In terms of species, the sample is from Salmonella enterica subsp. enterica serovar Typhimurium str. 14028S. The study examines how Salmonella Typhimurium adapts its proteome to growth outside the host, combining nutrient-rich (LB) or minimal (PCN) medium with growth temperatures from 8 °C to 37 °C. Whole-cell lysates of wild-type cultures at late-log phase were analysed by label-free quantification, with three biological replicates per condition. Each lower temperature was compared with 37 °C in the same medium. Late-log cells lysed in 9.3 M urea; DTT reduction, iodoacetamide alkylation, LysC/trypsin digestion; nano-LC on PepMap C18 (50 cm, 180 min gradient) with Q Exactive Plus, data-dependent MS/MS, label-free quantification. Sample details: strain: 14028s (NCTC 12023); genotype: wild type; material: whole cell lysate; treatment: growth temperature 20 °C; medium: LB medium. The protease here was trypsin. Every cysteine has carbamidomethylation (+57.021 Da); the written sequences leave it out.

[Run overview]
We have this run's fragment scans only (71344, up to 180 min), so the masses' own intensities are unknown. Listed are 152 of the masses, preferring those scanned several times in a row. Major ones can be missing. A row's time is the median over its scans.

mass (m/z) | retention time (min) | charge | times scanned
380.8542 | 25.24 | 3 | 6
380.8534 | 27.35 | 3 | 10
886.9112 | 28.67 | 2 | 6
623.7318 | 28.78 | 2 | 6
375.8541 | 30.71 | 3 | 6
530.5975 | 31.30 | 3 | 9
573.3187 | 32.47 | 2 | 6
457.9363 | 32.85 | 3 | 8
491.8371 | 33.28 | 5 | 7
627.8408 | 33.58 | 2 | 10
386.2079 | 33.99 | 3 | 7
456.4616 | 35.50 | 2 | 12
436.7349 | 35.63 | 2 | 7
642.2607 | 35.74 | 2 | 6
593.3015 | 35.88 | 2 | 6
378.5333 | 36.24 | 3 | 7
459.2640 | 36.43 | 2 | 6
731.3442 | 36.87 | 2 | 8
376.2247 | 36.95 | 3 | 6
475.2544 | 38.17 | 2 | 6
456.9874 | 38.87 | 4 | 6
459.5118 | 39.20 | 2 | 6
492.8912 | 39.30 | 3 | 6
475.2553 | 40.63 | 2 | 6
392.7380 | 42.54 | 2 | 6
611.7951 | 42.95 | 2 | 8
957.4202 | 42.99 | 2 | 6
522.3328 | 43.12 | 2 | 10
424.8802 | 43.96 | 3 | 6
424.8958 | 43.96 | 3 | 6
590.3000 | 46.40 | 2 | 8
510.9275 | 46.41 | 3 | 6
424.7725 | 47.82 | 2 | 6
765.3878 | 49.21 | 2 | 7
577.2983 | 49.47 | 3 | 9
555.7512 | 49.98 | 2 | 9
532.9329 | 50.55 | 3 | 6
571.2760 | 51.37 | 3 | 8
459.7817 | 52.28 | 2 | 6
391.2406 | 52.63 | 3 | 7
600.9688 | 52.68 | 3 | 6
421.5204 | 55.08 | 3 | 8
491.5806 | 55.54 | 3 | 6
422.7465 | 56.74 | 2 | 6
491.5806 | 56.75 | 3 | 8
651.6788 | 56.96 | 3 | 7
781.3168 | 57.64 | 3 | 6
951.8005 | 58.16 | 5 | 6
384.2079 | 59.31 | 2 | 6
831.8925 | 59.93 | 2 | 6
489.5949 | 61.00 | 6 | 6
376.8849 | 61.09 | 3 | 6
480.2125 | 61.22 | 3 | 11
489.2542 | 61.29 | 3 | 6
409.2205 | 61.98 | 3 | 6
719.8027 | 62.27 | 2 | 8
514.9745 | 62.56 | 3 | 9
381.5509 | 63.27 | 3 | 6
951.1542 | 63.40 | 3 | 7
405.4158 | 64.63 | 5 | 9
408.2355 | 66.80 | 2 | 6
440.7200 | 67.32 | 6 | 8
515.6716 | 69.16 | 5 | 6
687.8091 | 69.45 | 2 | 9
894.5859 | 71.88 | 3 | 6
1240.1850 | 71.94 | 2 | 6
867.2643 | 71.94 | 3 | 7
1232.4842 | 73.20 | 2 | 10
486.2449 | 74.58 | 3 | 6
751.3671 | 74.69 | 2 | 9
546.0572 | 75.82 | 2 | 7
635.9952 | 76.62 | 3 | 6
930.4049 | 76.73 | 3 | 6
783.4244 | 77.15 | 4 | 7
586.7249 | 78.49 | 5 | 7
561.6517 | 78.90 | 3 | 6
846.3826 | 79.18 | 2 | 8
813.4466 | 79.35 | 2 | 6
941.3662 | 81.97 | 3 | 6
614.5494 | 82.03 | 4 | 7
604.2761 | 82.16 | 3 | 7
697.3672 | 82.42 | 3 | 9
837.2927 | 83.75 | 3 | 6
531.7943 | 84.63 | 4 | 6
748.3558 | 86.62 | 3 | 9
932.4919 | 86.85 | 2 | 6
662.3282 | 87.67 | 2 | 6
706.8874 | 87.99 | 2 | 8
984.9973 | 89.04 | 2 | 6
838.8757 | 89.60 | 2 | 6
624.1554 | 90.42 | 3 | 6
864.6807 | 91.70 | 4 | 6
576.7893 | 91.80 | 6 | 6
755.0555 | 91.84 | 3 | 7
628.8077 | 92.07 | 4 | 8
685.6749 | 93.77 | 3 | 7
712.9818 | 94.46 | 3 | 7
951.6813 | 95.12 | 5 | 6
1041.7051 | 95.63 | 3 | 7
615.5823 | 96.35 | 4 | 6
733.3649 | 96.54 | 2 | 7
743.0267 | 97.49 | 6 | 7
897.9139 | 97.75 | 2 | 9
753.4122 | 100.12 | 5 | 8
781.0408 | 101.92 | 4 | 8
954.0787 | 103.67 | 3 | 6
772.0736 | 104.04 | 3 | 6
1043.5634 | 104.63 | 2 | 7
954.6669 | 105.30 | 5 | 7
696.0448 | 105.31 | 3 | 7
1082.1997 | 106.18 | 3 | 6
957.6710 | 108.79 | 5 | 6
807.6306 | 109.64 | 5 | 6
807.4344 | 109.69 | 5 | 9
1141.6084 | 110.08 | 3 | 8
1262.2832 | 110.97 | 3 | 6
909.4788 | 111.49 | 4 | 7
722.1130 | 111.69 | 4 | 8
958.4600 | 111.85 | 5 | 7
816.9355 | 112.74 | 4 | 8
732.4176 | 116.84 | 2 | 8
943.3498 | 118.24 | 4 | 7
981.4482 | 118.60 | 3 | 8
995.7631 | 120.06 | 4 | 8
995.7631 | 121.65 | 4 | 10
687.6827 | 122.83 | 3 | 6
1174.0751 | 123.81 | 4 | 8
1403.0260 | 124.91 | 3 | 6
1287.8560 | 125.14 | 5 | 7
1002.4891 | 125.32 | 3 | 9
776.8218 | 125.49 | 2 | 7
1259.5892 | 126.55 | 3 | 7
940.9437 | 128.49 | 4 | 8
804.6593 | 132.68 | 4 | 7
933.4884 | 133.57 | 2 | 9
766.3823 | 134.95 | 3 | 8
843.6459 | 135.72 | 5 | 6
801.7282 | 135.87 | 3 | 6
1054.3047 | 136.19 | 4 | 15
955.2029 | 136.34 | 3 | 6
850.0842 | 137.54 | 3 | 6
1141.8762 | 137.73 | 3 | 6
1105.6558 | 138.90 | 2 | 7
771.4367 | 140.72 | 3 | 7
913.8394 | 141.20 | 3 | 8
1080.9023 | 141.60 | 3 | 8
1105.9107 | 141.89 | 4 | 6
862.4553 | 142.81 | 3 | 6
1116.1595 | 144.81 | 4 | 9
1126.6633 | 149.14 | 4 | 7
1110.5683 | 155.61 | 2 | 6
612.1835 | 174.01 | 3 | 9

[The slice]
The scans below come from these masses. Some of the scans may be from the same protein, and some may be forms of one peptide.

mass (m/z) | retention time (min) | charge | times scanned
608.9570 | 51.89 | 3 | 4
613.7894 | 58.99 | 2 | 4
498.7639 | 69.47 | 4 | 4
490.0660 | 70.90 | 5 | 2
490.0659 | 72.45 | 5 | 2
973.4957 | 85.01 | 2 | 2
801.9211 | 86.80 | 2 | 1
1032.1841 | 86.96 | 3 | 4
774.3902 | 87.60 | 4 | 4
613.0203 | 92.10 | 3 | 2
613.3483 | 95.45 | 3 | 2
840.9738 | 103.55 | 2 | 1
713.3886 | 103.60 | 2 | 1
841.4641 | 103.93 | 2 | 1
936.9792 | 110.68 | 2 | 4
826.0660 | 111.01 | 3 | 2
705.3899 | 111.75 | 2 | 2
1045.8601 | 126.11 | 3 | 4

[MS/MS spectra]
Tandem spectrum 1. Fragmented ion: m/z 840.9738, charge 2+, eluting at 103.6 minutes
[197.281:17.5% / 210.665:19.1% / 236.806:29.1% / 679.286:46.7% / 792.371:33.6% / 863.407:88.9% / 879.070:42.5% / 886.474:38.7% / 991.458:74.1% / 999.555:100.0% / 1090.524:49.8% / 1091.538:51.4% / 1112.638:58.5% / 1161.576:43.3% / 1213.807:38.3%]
Proposed peptide: AQGAQLILANGLNLER (tentative)
Protein: Periplasmic binding protein (sitA, A0A0F6B5S8), if the peptide is right
Peak labels: {"y8": 886.47, "y9": 999.56, "y10": 1112.64}

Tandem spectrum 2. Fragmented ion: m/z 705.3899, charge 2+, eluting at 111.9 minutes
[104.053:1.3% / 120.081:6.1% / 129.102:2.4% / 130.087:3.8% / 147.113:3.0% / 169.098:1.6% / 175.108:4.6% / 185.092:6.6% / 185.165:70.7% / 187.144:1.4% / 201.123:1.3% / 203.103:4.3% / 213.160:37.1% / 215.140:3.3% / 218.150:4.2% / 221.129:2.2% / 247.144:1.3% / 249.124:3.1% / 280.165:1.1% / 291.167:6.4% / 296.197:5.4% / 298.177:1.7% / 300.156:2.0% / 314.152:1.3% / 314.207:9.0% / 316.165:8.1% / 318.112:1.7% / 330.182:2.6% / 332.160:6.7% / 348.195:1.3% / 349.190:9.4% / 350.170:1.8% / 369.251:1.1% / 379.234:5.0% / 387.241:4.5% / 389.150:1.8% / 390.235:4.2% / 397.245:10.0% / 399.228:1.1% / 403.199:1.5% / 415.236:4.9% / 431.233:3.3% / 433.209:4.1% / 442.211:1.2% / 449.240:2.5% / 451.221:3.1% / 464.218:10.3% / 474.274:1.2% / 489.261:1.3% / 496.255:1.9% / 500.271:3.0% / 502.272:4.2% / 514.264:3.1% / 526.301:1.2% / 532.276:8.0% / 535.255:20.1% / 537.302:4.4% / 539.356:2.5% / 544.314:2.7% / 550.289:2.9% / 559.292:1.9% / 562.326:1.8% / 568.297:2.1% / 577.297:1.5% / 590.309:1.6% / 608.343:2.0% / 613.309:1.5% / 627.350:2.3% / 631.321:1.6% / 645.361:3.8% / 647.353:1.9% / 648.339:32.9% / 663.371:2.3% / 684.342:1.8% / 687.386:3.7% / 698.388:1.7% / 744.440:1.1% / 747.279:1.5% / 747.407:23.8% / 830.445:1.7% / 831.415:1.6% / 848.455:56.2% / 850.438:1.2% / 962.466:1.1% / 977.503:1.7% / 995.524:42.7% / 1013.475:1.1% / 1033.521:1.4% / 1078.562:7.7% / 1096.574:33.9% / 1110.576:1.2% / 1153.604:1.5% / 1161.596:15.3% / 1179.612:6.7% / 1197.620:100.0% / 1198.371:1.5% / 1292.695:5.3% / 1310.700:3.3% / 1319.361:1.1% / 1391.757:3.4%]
Proposed peptide: VITTFTVIADMAK (confident)
Protein: Periplasmic binding protein (sitA, A0A0F6B5S8)
Peak labels: {"y1": 147.11, "y2": 218.15, "y3": 349.19, "y4": 464.22, "y5": 535.26, "y6": 648.34, "y7": 747.41, "y8": 848.46, "y9": 995.52, "y10": 1096.57, "y11": 1197.62, "y12": 1310.70, "b2": 213.16, "b3": 314.21, "b5": 562.33, "b6": 663.37, "y1-H2O": 129.10, "y1-NH3": 130.09, "y2-NH3": 201.12, "y3-NH3": 332.16, "y8-H2O": 830.45, "y9-H2O^2": 489.26, "y10-H2O": 1078.56, "y11-H2O": 1179.61, "y11-H2O^2": 590.31, "y12-H2O": 1292.70, "b3-H2O": 296.20, "b4-H2O": 397.25, "b5-H2O": 544.31, "b6-H2O": 645.36, "a2": 185.17, "int TT-CO": 175.11, "int TT-H2O": 185.09, "int IT-CO": 187.14, "int TT": 203.10, "int IT": 215.14, "int TF-CO": 221.13, "int TF": 249.12, "int IAD": 300.16, "int ADM": 318.11, "int FTV-H2O": 330.18, "int FTV": 348.20, "int TTF": 350.17, "int ADMA": 389.15, "int TFTV": 449.24, "int TTFT": 451.22, "imm M": 104.05, "imm F": 120.08}

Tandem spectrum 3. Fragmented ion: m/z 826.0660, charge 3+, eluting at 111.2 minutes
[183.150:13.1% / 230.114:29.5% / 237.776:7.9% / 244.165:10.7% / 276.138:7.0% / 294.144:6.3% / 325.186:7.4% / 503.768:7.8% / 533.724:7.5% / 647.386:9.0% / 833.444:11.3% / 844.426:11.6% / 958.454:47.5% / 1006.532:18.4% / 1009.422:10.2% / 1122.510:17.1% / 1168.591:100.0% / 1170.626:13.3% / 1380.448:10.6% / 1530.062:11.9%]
Proposed peptide: DNDMKELYLWPINADQQGTPK (fairly confident)
Protein: Periplasmic binding protein (sitA, A0A0F6B5S8)
Peak labels: {"y2": 244.17, "y9": 958.45, "y11": 1168.59, "b8": 1009.42, "b9": 1122.51, "int PIN": 325.19}

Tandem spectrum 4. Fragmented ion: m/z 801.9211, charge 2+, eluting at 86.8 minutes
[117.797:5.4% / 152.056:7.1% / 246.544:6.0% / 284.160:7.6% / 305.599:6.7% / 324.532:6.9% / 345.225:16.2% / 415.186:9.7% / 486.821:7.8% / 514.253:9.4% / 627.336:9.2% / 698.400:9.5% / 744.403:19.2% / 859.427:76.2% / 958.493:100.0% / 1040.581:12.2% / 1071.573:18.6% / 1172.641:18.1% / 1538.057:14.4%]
Proposed peptide: VTTETIVN[+0.9840]GINDGLR (fairly confident)
Protein: Periplasmic binding protein (sitA, A0A0F6B5S8)
Peak labels: {"y3": 345.23, "y9": 958.49, "y10": 1071.57, "y11": 1172.64, "b7": 744.40, "b8": 859.43, "b3-H2O": 284.16, "b5-H2O": 514.25, "b6-H2O": 627.34}

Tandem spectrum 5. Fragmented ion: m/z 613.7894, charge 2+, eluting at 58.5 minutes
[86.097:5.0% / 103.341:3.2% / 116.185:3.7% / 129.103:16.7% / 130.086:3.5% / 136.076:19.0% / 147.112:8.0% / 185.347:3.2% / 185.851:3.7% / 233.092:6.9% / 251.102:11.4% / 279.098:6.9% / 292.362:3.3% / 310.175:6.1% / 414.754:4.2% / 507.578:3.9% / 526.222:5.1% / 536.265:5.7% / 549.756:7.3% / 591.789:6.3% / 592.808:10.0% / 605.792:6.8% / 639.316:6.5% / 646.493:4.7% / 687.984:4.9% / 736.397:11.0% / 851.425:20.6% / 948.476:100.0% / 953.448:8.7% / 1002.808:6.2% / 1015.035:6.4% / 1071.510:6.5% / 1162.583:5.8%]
Proposed peptide: YDPDNAQIYK (confident)
Protein: Periplasmic binding protein (sitA, A0A0F6B5S8)
Peak labels: {"y1": 147.11, "y2": 310.18, "y6": 736.40, "y7": 851.43, "y8": 948.48, "b2": 279.10, "y1-H2O": 129.10, "y1-NH3": 130.09, "a2": 251.10, "int PDNAQ": 526.22, "imm L/I": 86.10, "imm Y": 136.08}

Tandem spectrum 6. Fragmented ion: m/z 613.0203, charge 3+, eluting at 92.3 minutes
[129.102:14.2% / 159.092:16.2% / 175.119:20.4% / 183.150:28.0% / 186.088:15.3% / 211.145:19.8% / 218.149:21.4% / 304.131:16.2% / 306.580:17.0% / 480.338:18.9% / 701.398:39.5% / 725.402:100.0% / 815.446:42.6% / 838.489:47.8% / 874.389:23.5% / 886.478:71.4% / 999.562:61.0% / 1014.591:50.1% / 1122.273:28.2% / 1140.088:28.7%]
Proposed peptide: RAQGAQLILANGLNLER (fairly confident)
Protein: Periplasmic binding protein (sitA, A0A0F6B5S8)
Peak labels: {"y1": 175.12, "y6": 701.40, "y7": 815.45, "y8": 886.48, "y9": 999.56, "b7": 725.40, "b8": 838.49, "int QG": 186.09}

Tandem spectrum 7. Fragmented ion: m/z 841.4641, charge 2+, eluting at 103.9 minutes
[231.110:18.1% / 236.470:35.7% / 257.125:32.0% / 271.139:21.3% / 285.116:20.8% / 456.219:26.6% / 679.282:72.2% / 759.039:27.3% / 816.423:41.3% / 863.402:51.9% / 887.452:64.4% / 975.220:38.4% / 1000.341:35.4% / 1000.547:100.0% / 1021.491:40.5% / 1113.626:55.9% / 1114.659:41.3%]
Proposed peptide: AQGAQLILAN[+0.9840]GLNLER (tentative) or AQGAQLILANGLN[+0.9840]LER (doubtful)
Protein: Periplasmic binding protein (sitA, A0A0F6B5S8), if the peptide is right
Peak labels (top candidate): {"y7": 816.42, "y8": 887.45, "y9": 1000.55, "y10": 1113.63, "b3": 257.13, "b5": 456.22}

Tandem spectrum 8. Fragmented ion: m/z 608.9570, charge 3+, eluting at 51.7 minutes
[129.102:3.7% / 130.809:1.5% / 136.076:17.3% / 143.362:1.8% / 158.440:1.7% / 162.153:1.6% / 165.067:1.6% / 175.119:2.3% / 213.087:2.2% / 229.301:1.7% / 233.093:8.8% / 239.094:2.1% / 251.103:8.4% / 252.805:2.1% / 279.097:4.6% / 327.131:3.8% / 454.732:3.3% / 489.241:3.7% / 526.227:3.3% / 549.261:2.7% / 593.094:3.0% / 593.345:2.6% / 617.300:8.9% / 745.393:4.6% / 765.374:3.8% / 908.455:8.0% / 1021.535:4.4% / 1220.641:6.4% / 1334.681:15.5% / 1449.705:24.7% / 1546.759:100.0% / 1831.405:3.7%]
Compared with scan 5, the neutral mass is about 598.28 Da heavier. The peaks in common include scan 5's b2. Moved by the same mass: that scan's y1 to 745.39 (y6 here), y2 to 908.46 (y7 here), y6 to 1334.68 (y11 here), y7 to 1449.71 (y12 here), y8 to 1546.76 (y13 here).
Proposed peptide: YDPDNAQIYKQNAER (confident)
Protein: Periplasmic binding protein (sitA, A0A0F6B5S8)
Peak labels: {"y1": 175.12, "y4": 489.24, "y5": 617.30, "y6": 745.39, "y7": 908.46, "y7^2": 454.73, "y8": 1021.54, "y10": 1220.64, "y11": 1334.68, "y12": 1449.71, "y13": 1546.76, "b2": 279.10, "y13-NH3^2": 765.37, "a2": 251.10, "int DP": 213.09, "int PDN": 327.13, "int PDNAQ": 526.23, "imm Y": 136.08}

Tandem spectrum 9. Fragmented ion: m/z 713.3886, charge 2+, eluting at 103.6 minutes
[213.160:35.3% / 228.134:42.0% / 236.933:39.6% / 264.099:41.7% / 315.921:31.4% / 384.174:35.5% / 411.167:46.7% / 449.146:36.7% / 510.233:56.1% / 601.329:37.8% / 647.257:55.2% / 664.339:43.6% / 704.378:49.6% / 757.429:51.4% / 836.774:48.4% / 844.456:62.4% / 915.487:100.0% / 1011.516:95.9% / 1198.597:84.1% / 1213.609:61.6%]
Compared with scan 2, the neutral mass is about 16.00 Da heavier. Recurring here: scan 2's b2. Shifted by that mass: that scan's y6 to 664.34, y9 to 1011.52, y11 to 1213.61.
Proposed peptide: VITTFTVIADM[+15.9949]AK (fairly confident)
Protein: Periplasmic binding protein (sitA, A0A0F6B5S8)
Peak labels: {"y6": 664.34, "y9": 1011.52, "y11": 1213.61, "b2": 213.16, "p-H2O^2": 704.38}

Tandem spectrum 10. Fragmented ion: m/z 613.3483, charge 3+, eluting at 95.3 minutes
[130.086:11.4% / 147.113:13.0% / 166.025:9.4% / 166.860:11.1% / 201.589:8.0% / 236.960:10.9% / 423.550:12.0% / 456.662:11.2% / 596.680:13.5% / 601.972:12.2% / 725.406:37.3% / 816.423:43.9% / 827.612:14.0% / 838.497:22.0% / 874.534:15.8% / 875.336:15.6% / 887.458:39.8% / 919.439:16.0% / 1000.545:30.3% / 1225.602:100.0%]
Compared with scan 6, this peptide measures about 0.98 Da heavier. Shared peaks include that scan's b7 and b8. Moved by the same mass: scan 6's y7 to 816.42, y8 to 887.46, y9 to 1000.55.
Proposed peptide: RAQGAQLILAN[+0.9840]GLNLER (tentative) or RAQGAQLILANGLN[+0.9840]LER (doubtful)
Protein: Periplasmic binding protein (sitA, A0A0F6B5S8), if the peptide is right
Peak labels (top candidate): {"y7": 816.42, "y8": 887.46, "y9": 1000.55, "b7": 725.41, "b8": 838.50}

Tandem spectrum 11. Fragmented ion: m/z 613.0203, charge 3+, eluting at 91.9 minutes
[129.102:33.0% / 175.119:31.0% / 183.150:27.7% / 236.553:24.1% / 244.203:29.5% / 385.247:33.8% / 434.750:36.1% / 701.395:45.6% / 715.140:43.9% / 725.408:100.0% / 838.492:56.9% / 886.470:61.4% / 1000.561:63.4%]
The same precursor as scan 6 and at about the same time. Shared peaks include that scan's b7, b8, y1, y6 and y8.
Proposed peptide: RAQGAQLILANGLNLER (fairly confident)
Protein: Periplasmic binding protein (sitA, A0A0F6B5S8)
Peak labels: {"y1": 175.12, "y6": 701.40, "y8": 886.47, "b7": 725.41, "b8": 838.49}

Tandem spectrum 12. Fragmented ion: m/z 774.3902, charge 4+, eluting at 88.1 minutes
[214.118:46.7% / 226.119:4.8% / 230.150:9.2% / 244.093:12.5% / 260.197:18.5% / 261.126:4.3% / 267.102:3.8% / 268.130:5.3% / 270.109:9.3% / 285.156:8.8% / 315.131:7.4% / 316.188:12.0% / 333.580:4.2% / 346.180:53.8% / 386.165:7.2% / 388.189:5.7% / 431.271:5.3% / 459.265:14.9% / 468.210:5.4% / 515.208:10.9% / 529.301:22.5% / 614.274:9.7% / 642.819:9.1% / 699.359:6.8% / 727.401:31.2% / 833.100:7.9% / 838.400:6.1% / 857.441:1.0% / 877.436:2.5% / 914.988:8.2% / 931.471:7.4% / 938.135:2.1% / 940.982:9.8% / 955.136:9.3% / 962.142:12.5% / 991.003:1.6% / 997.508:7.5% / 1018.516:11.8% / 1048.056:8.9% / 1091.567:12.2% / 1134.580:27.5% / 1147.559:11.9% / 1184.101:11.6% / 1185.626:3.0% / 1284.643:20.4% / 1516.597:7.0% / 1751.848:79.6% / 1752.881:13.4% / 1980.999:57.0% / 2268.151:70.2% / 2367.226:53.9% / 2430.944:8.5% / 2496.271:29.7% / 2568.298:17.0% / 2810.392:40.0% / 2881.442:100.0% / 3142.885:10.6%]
Proposed peptide: NVAGDAAEVSSITKPGAEIHEYQPTPGDIK (fairly confident)
Protein: Periplasmic binding protein (sitA, A0A0F6B5S8)
Peak labels: {"y2": 260.20, "y5": 529.30, "y7": 727.40, "y9": 1018.52, "y10": 1147.56, "y11": 1284.64, "y11^2": 642.82, "y12^2": 699.36, "y16": 1751.85, "y18": 1981.00, "y18^2": 991.00, "y21": 2268.15, "y21^2": 1134.58, "y22": 2367.23, "y22^2": 1184.10, "y23": 2496.27, "y27": 2810.39, "y28": 2881.44, "b2": 214.12, "b3": 285.16, "y17-H2O^2": 931.47, "b3-NH3": 268.13, "int QP": 226.12, "int TK": 230.15, "int AGD": 244.09, "int PGD": 270.11, "int AGDA": 315.13, "int PTPGD": 468.21}

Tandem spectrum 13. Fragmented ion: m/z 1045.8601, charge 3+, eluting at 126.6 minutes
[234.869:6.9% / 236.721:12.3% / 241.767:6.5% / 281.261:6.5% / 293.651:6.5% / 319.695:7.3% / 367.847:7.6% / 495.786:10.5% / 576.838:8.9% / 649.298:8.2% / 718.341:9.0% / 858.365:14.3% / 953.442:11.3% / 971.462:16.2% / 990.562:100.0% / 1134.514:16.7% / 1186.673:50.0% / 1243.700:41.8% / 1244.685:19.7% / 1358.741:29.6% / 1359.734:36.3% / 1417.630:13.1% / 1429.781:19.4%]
Proposed peptide: ESGAHYGGVLYVDSLSAADGPVPTYLDLLR (fairly confident)
Protein: Periplasmic binding protein (sitA, A0A0F6B5S8)
Peak labels: {"y8": 990.56, "y8^2": 495.79, "y10": 1186.67, "y11": 1243.70, "y12": 1358.74, "y13": 1429.78, "b9": 858.37, "b10": 971.46, "b11": 1134.51, "b14^2": 718.34, "b10-H2O": 953.44, "b14-H2O": 1417.63, "y12+i": 1359.73}

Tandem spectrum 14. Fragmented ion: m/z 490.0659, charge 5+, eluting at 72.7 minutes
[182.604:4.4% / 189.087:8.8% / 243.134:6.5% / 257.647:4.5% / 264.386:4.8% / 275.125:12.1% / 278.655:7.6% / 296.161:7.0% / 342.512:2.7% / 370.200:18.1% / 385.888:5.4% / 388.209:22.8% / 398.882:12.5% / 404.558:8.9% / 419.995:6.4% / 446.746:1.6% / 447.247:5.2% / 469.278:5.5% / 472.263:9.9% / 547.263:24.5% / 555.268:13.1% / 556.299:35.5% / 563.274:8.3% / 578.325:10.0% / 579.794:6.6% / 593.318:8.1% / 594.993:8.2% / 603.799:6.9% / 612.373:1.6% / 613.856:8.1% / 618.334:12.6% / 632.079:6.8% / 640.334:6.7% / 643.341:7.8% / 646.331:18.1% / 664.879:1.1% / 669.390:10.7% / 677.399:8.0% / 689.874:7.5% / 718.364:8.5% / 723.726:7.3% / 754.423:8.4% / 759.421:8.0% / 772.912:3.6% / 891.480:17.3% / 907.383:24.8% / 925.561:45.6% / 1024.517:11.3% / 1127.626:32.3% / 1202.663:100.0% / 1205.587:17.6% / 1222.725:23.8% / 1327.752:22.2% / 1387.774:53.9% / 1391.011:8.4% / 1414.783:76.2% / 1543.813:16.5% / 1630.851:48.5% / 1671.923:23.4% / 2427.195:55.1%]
Proposed peptide: HHIPAIFSESTVSDKPARQVAR (confident)
Protein: Periplasmic binding protein (sitA, A0A0F6B5S8)
Peak labels: {"y8": 925.56, "y10": 1127.63, "y11^2": 613.86, "y12": 1327.75, "y13": 1414.78, "y13^3": 472.26, "y14": 1543.81, "y15": 1630.85, "y16^3": 593.32, "b2": 275.13, "b3": 388.21, "b4^2": 243.13, "b5": 556.30, "b5^2": 278.66, "b6": 669.39, "b3-H2O": 370.20}

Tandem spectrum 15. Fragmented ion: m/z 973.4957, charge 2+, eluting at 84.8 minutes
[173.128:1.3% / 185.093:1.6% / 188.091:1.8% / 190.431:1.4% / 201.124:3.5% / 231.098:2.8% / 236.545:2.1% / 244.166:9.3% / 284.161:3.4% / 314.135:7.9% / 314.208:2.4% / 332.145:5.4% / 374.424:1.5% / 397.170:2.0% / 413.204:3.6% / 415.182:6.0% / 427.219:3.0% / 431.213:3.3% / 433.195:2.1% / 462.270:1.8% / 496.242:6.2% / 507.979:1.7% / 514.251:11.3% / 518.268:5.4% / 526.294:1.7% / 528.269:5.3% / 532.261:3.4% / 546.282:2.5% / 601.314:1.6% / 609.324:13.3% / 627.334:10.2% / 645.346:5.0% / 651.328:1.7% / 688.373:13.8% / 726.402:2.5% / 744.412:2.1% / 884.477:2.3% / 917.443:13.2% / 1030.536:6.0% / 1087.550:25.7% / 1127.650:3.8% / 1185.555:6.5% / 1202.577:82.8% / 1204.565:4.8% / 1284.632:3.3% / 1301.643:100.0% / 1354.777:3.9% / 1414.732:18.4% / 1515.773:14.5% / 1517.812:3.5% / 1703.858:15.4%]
Against scan 4, the neutral mass is about 343.15 Da heavier. Shared peaks include scan 4's b7. Moved by the same mass: that scan's y3 to 688.37 (y6 here), y9 to 1301.64 (y12 here), y10 to 1414.73 (y13 here), y11 to 1515.77 (y14 here).
Proposed peptide: VTTETIVN[+0.9840]GINDGLRSQQ (confident)
Protein: Periplasmic binding protein (sitA, A0A0F6B5S8)
Peak labels: {"y4": 518.27, "y6": 688.37, "y8": 917.44, "y9": 1030.54, "y10": 1087.55, "y11": 1202.58, "y12": 1301.64, "y12^2": 651.33, "y13": 1414.73, "y14": 1515.77, "b2": 201.12, "b4": 431.21, "b5": 532.26, "b6": 645.35, "b7": 744.41, "y11-NH3": 1185.56, "y12-NH3": 1284.63, "b3-H2O": 284.16, "b4-H2O": 413.20, "b5-H2O": 514.25, "b6-H2O": 627.33, "b7-H2O": 726.40, "a2": 173.13, "int TE": 231.10, "int TTE-H2O": 314.14, "int TIV": 314.21, "int TTE": 332.15, "int TTET": 433.20}

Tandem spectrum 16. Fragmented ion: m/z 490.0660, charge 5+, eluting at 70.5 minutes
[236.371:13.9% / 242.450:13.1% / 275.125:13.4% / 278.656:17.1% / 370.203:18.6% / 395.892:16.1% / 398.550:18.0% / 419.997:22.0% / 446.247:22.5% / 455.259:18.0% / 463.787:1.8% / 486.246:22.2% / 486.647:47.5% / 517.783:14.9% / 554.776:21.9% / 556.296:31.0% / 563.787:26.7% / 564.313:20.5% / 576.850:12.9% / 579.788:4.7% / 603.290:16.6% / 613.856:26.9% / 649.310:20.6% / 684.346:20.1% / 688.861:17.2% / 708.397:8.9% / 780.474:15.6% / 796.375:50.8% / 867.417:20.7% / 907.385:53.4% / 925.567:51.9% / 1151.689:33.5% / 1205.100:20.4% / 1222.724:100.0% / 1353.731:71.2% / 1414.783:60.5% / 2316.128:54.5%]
Same precursor as scan 14, but 2 min earlier. Shared peaks include that scan's b2, b5, b5^2, y8, y11^2 and y13.
Proposed peptide: HHIPAIFSESTVSDKPARQVAR (fairly confident)
Protein: Periplasmic binding protein (sitA, A0A0F6B5S8)
Peak labels: {"y8": 925.57, "y10^2": 564.31, "y11^2": 613.86, "y13": 1414.78, "b2": 275.13, "b5": 556.30, "b5^2": 278.66, "b3-H2O": 370.20}

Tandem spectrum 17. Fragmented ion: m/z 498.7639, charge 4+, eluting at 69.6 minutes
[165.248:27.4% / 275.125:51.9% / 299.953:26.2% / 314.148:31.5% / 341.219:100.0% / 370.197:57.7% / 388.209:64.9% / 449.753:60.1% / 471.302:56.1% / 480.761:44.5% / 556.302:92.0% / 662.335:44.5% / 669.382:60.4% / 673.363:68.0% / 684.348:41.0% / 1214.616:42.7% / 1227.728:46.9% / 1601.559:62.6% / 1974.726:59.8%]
Against scan 14, the neutral mass is about 454.27 Da lighter. Shared peaks include scan 14's b2, b3, b5 and b6. Shifted by that mass: scan 14's y8 to 471.30 (y4 here), y10 to 673.36 (y6 here).
Proposed peptide: HHIPAIFSESTVSDKPAR (fairly confident)
Protein: Periplasmic binding protein (sitA, A0A0F6B5S8)
Peak labels: {"y4": 471.30, "y6": 673.36, "y9^2": 480.76, "y12^2": 662.34, "b2": 275.13, "b3": 388.21, "b5": 556.30, "b6": 669.38, "b3-H2O": 370.20}

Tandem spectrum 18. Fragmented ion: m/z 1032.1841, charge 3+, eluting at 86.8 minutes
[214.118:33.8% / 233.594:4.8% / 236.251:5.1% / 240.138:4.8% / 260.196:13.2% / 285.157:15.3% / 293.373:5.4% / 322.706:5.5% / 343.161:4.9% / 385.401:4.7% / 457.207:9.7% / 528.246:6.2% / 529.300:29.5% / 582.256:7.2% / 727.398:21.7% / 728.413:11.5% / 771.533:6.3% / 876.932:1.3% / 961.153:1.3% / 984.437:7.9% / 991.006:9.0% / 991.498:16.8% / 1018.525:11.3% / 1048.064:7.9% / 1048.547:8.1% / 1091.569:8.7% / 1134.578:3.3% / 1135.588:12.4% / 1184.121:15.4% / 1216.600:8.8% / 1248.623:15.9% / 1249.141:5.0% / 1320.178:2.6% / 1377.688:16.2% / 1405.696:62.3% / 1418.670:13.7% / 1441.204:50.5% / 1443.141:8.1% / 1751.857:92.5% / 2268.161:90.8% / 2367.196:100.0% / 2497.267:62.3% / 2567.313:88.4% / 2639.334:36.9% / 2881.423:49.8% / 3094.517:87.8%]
The same neutral mass as scan 12, at another charge. Recurring here: that scan's y9, y16, y18^2, y21, y21^2, y22, y22^2 and y28.
Proposed peptide: NVAGDAAEVSSITKPGAEIHEYQPTPGDIK (fairly confident)
Protein: Periplasmic binding protein (sitA, A0A0F6B5S8)
Peak labels: {"y2": 260.20, "y5": 529.30, "y7": 727.40, "y9": 1018.53, "y16": 1751.86, "y18^2": 991.01, "y21": 2268.16, "y21^2": 1134.58, "y22": 2367.20, "y22^2": 1184.12, "y23^2": 1248.62, "y24": 2567.31, "y27^2": 1405.70, "y28": 2881.42, "y28^2": 1441.20, "b2": 214.12, "b3": 285.16, "b5": 457.21, "b6": 528.25, "b7-NH3": 582.26, "b11-NH3": 984.44, "p": 3094.52, "int VAGD": 343.16}

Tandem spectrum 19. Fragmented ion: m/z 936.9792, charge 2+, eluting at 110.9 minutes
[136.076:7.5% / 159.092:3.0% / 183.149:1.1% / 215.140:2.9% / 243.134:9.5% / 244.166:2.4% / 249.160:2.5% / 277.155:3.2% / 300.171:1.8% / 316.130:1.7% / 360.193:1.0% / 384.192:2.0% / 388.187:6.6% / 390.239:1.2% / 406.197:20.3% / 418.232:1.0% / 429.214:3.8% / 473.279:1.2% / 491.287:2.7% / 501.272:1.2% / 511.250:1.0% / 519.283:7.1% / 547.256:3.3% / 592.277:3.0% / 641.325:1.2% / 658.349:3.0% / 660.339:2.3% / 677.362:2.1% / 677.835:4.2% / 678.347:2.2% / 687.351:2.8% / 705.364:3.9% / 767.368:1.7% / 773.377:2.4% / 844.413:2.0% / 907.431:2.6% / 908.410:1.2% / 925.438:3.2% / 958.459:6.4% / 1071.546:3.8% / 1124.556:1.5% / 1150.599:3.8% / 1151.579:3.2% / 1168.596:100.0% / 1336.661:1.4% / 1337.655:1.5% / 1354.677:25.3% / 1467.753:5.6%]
Against scan 3, this peptide measures about 603.23 Da lighter. Recurring here: scan 3's y2, y9 and y11. Shifted by that mass: that scan's b8 to 406.20 (b3 here), b9 to 519.28 (b4 here).
Proposed peptide: ELYLWPINADQQGTPK (confident)
Protein: Periplasmic binding protein (sitA, A0A0F6B5S8)
Peak labels: {"y2": 244.17, "y6": 658.35, "y7": 773.38, "y8": 844.41, "y9": 958.46, "y10": 1071.55, "y11": 1168.60, "y12": 1354.68, "y12^2": 677.84, "y13": 1467.75, "b2": 243.13, "b3": 406.20, "b4": 519.28, "b5": 705.36, "y6-NH3": 641.33, "y11-H2O": 1150.60, "y11-NH3": 1151.58, "y12-H2O": 1336.66, "y12-NH3": 1337.66, "b3-H2O": 388.19, "b4-H2O": 501.27, "b5-H2O": 687.35, "a2": 215.14, "a4": 491.29, "a5": 677.36, "int LY-CO": 249.16, "int LY": 277.16, "int LW": 300.17, "int LYL": 390.24, "int PINAD": 511.25, "imm Y": 136.08, "imm W": 159.09}

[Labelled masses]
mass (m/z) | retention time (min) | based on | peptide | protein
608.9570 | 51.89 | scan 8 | YDPDNAQIYKQNAER | sitA
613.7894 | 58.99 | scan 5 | YDPDNAQIYK | sitA
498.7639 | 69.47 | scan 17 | HHIPAIFSESTVSDKPAR | sitA
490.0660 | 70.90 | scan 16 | HHIPAIFSESTVSDKPARQVAR | sitA
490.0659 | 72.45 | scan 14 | HHIPAIFSESTVSDKPARQVAR | sitA
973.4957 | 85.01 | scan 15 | VTTETIVN[+0.9840]GINDGLRSQQ | sitA
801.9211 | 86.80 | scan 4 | VTTETIVN[+0.9840]GINDGLR | sitA
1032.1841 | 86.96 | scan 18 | NVAGDAAEVSSITKPGAEIHEYQPTPGDIK | sitA
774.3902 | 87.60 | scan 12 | NVAGDAAEVSSITKPGAEIHEYQPTPGDIK | sitA
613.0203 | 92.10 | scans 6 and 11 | RAQGAQLILANGLNLER | sitA
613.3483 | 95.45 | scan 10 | RAQGAQLILAN[+0.9840]GLNLER (uncertain) | sitA, if the peptide is right
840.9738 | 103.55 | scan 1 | AQGAQLILANGLNLER (uncertain) | sitA, if the peptide is right
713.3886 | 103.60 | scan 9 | VITTFTVIADM[+15.9949]AK | sitA
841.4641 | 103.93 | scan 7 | AQGAQLILAN[+0.9840]GLNLER (uncertain) | sitA, if the peptide is right
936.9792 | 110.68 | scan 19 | ELYLWPINADQQGTPK | sitA
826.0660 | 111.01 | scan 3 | DNDMKELYLWPINADQQGTPK | sitA
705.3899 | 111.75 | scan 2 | VITTFTVIADMAK | sitA
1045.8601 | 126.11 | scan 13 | ESGAHYGGVLYVDSLSAADGPVPTYLDLLR | sitA

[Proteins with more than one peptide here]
- Scans 2, 3, 4, 5, 6, 8, 9, 11, 12, 13, 14, 15, 16, 17, 18 and 19: 12 peptides of Periplasmic binding protein (sitA, A0A0F6B5S8). These scans cover residues 32-91, 151-165, 204-224 and 236-305 of its 305 residues. Scans 1, 7 and 10 may belong here too.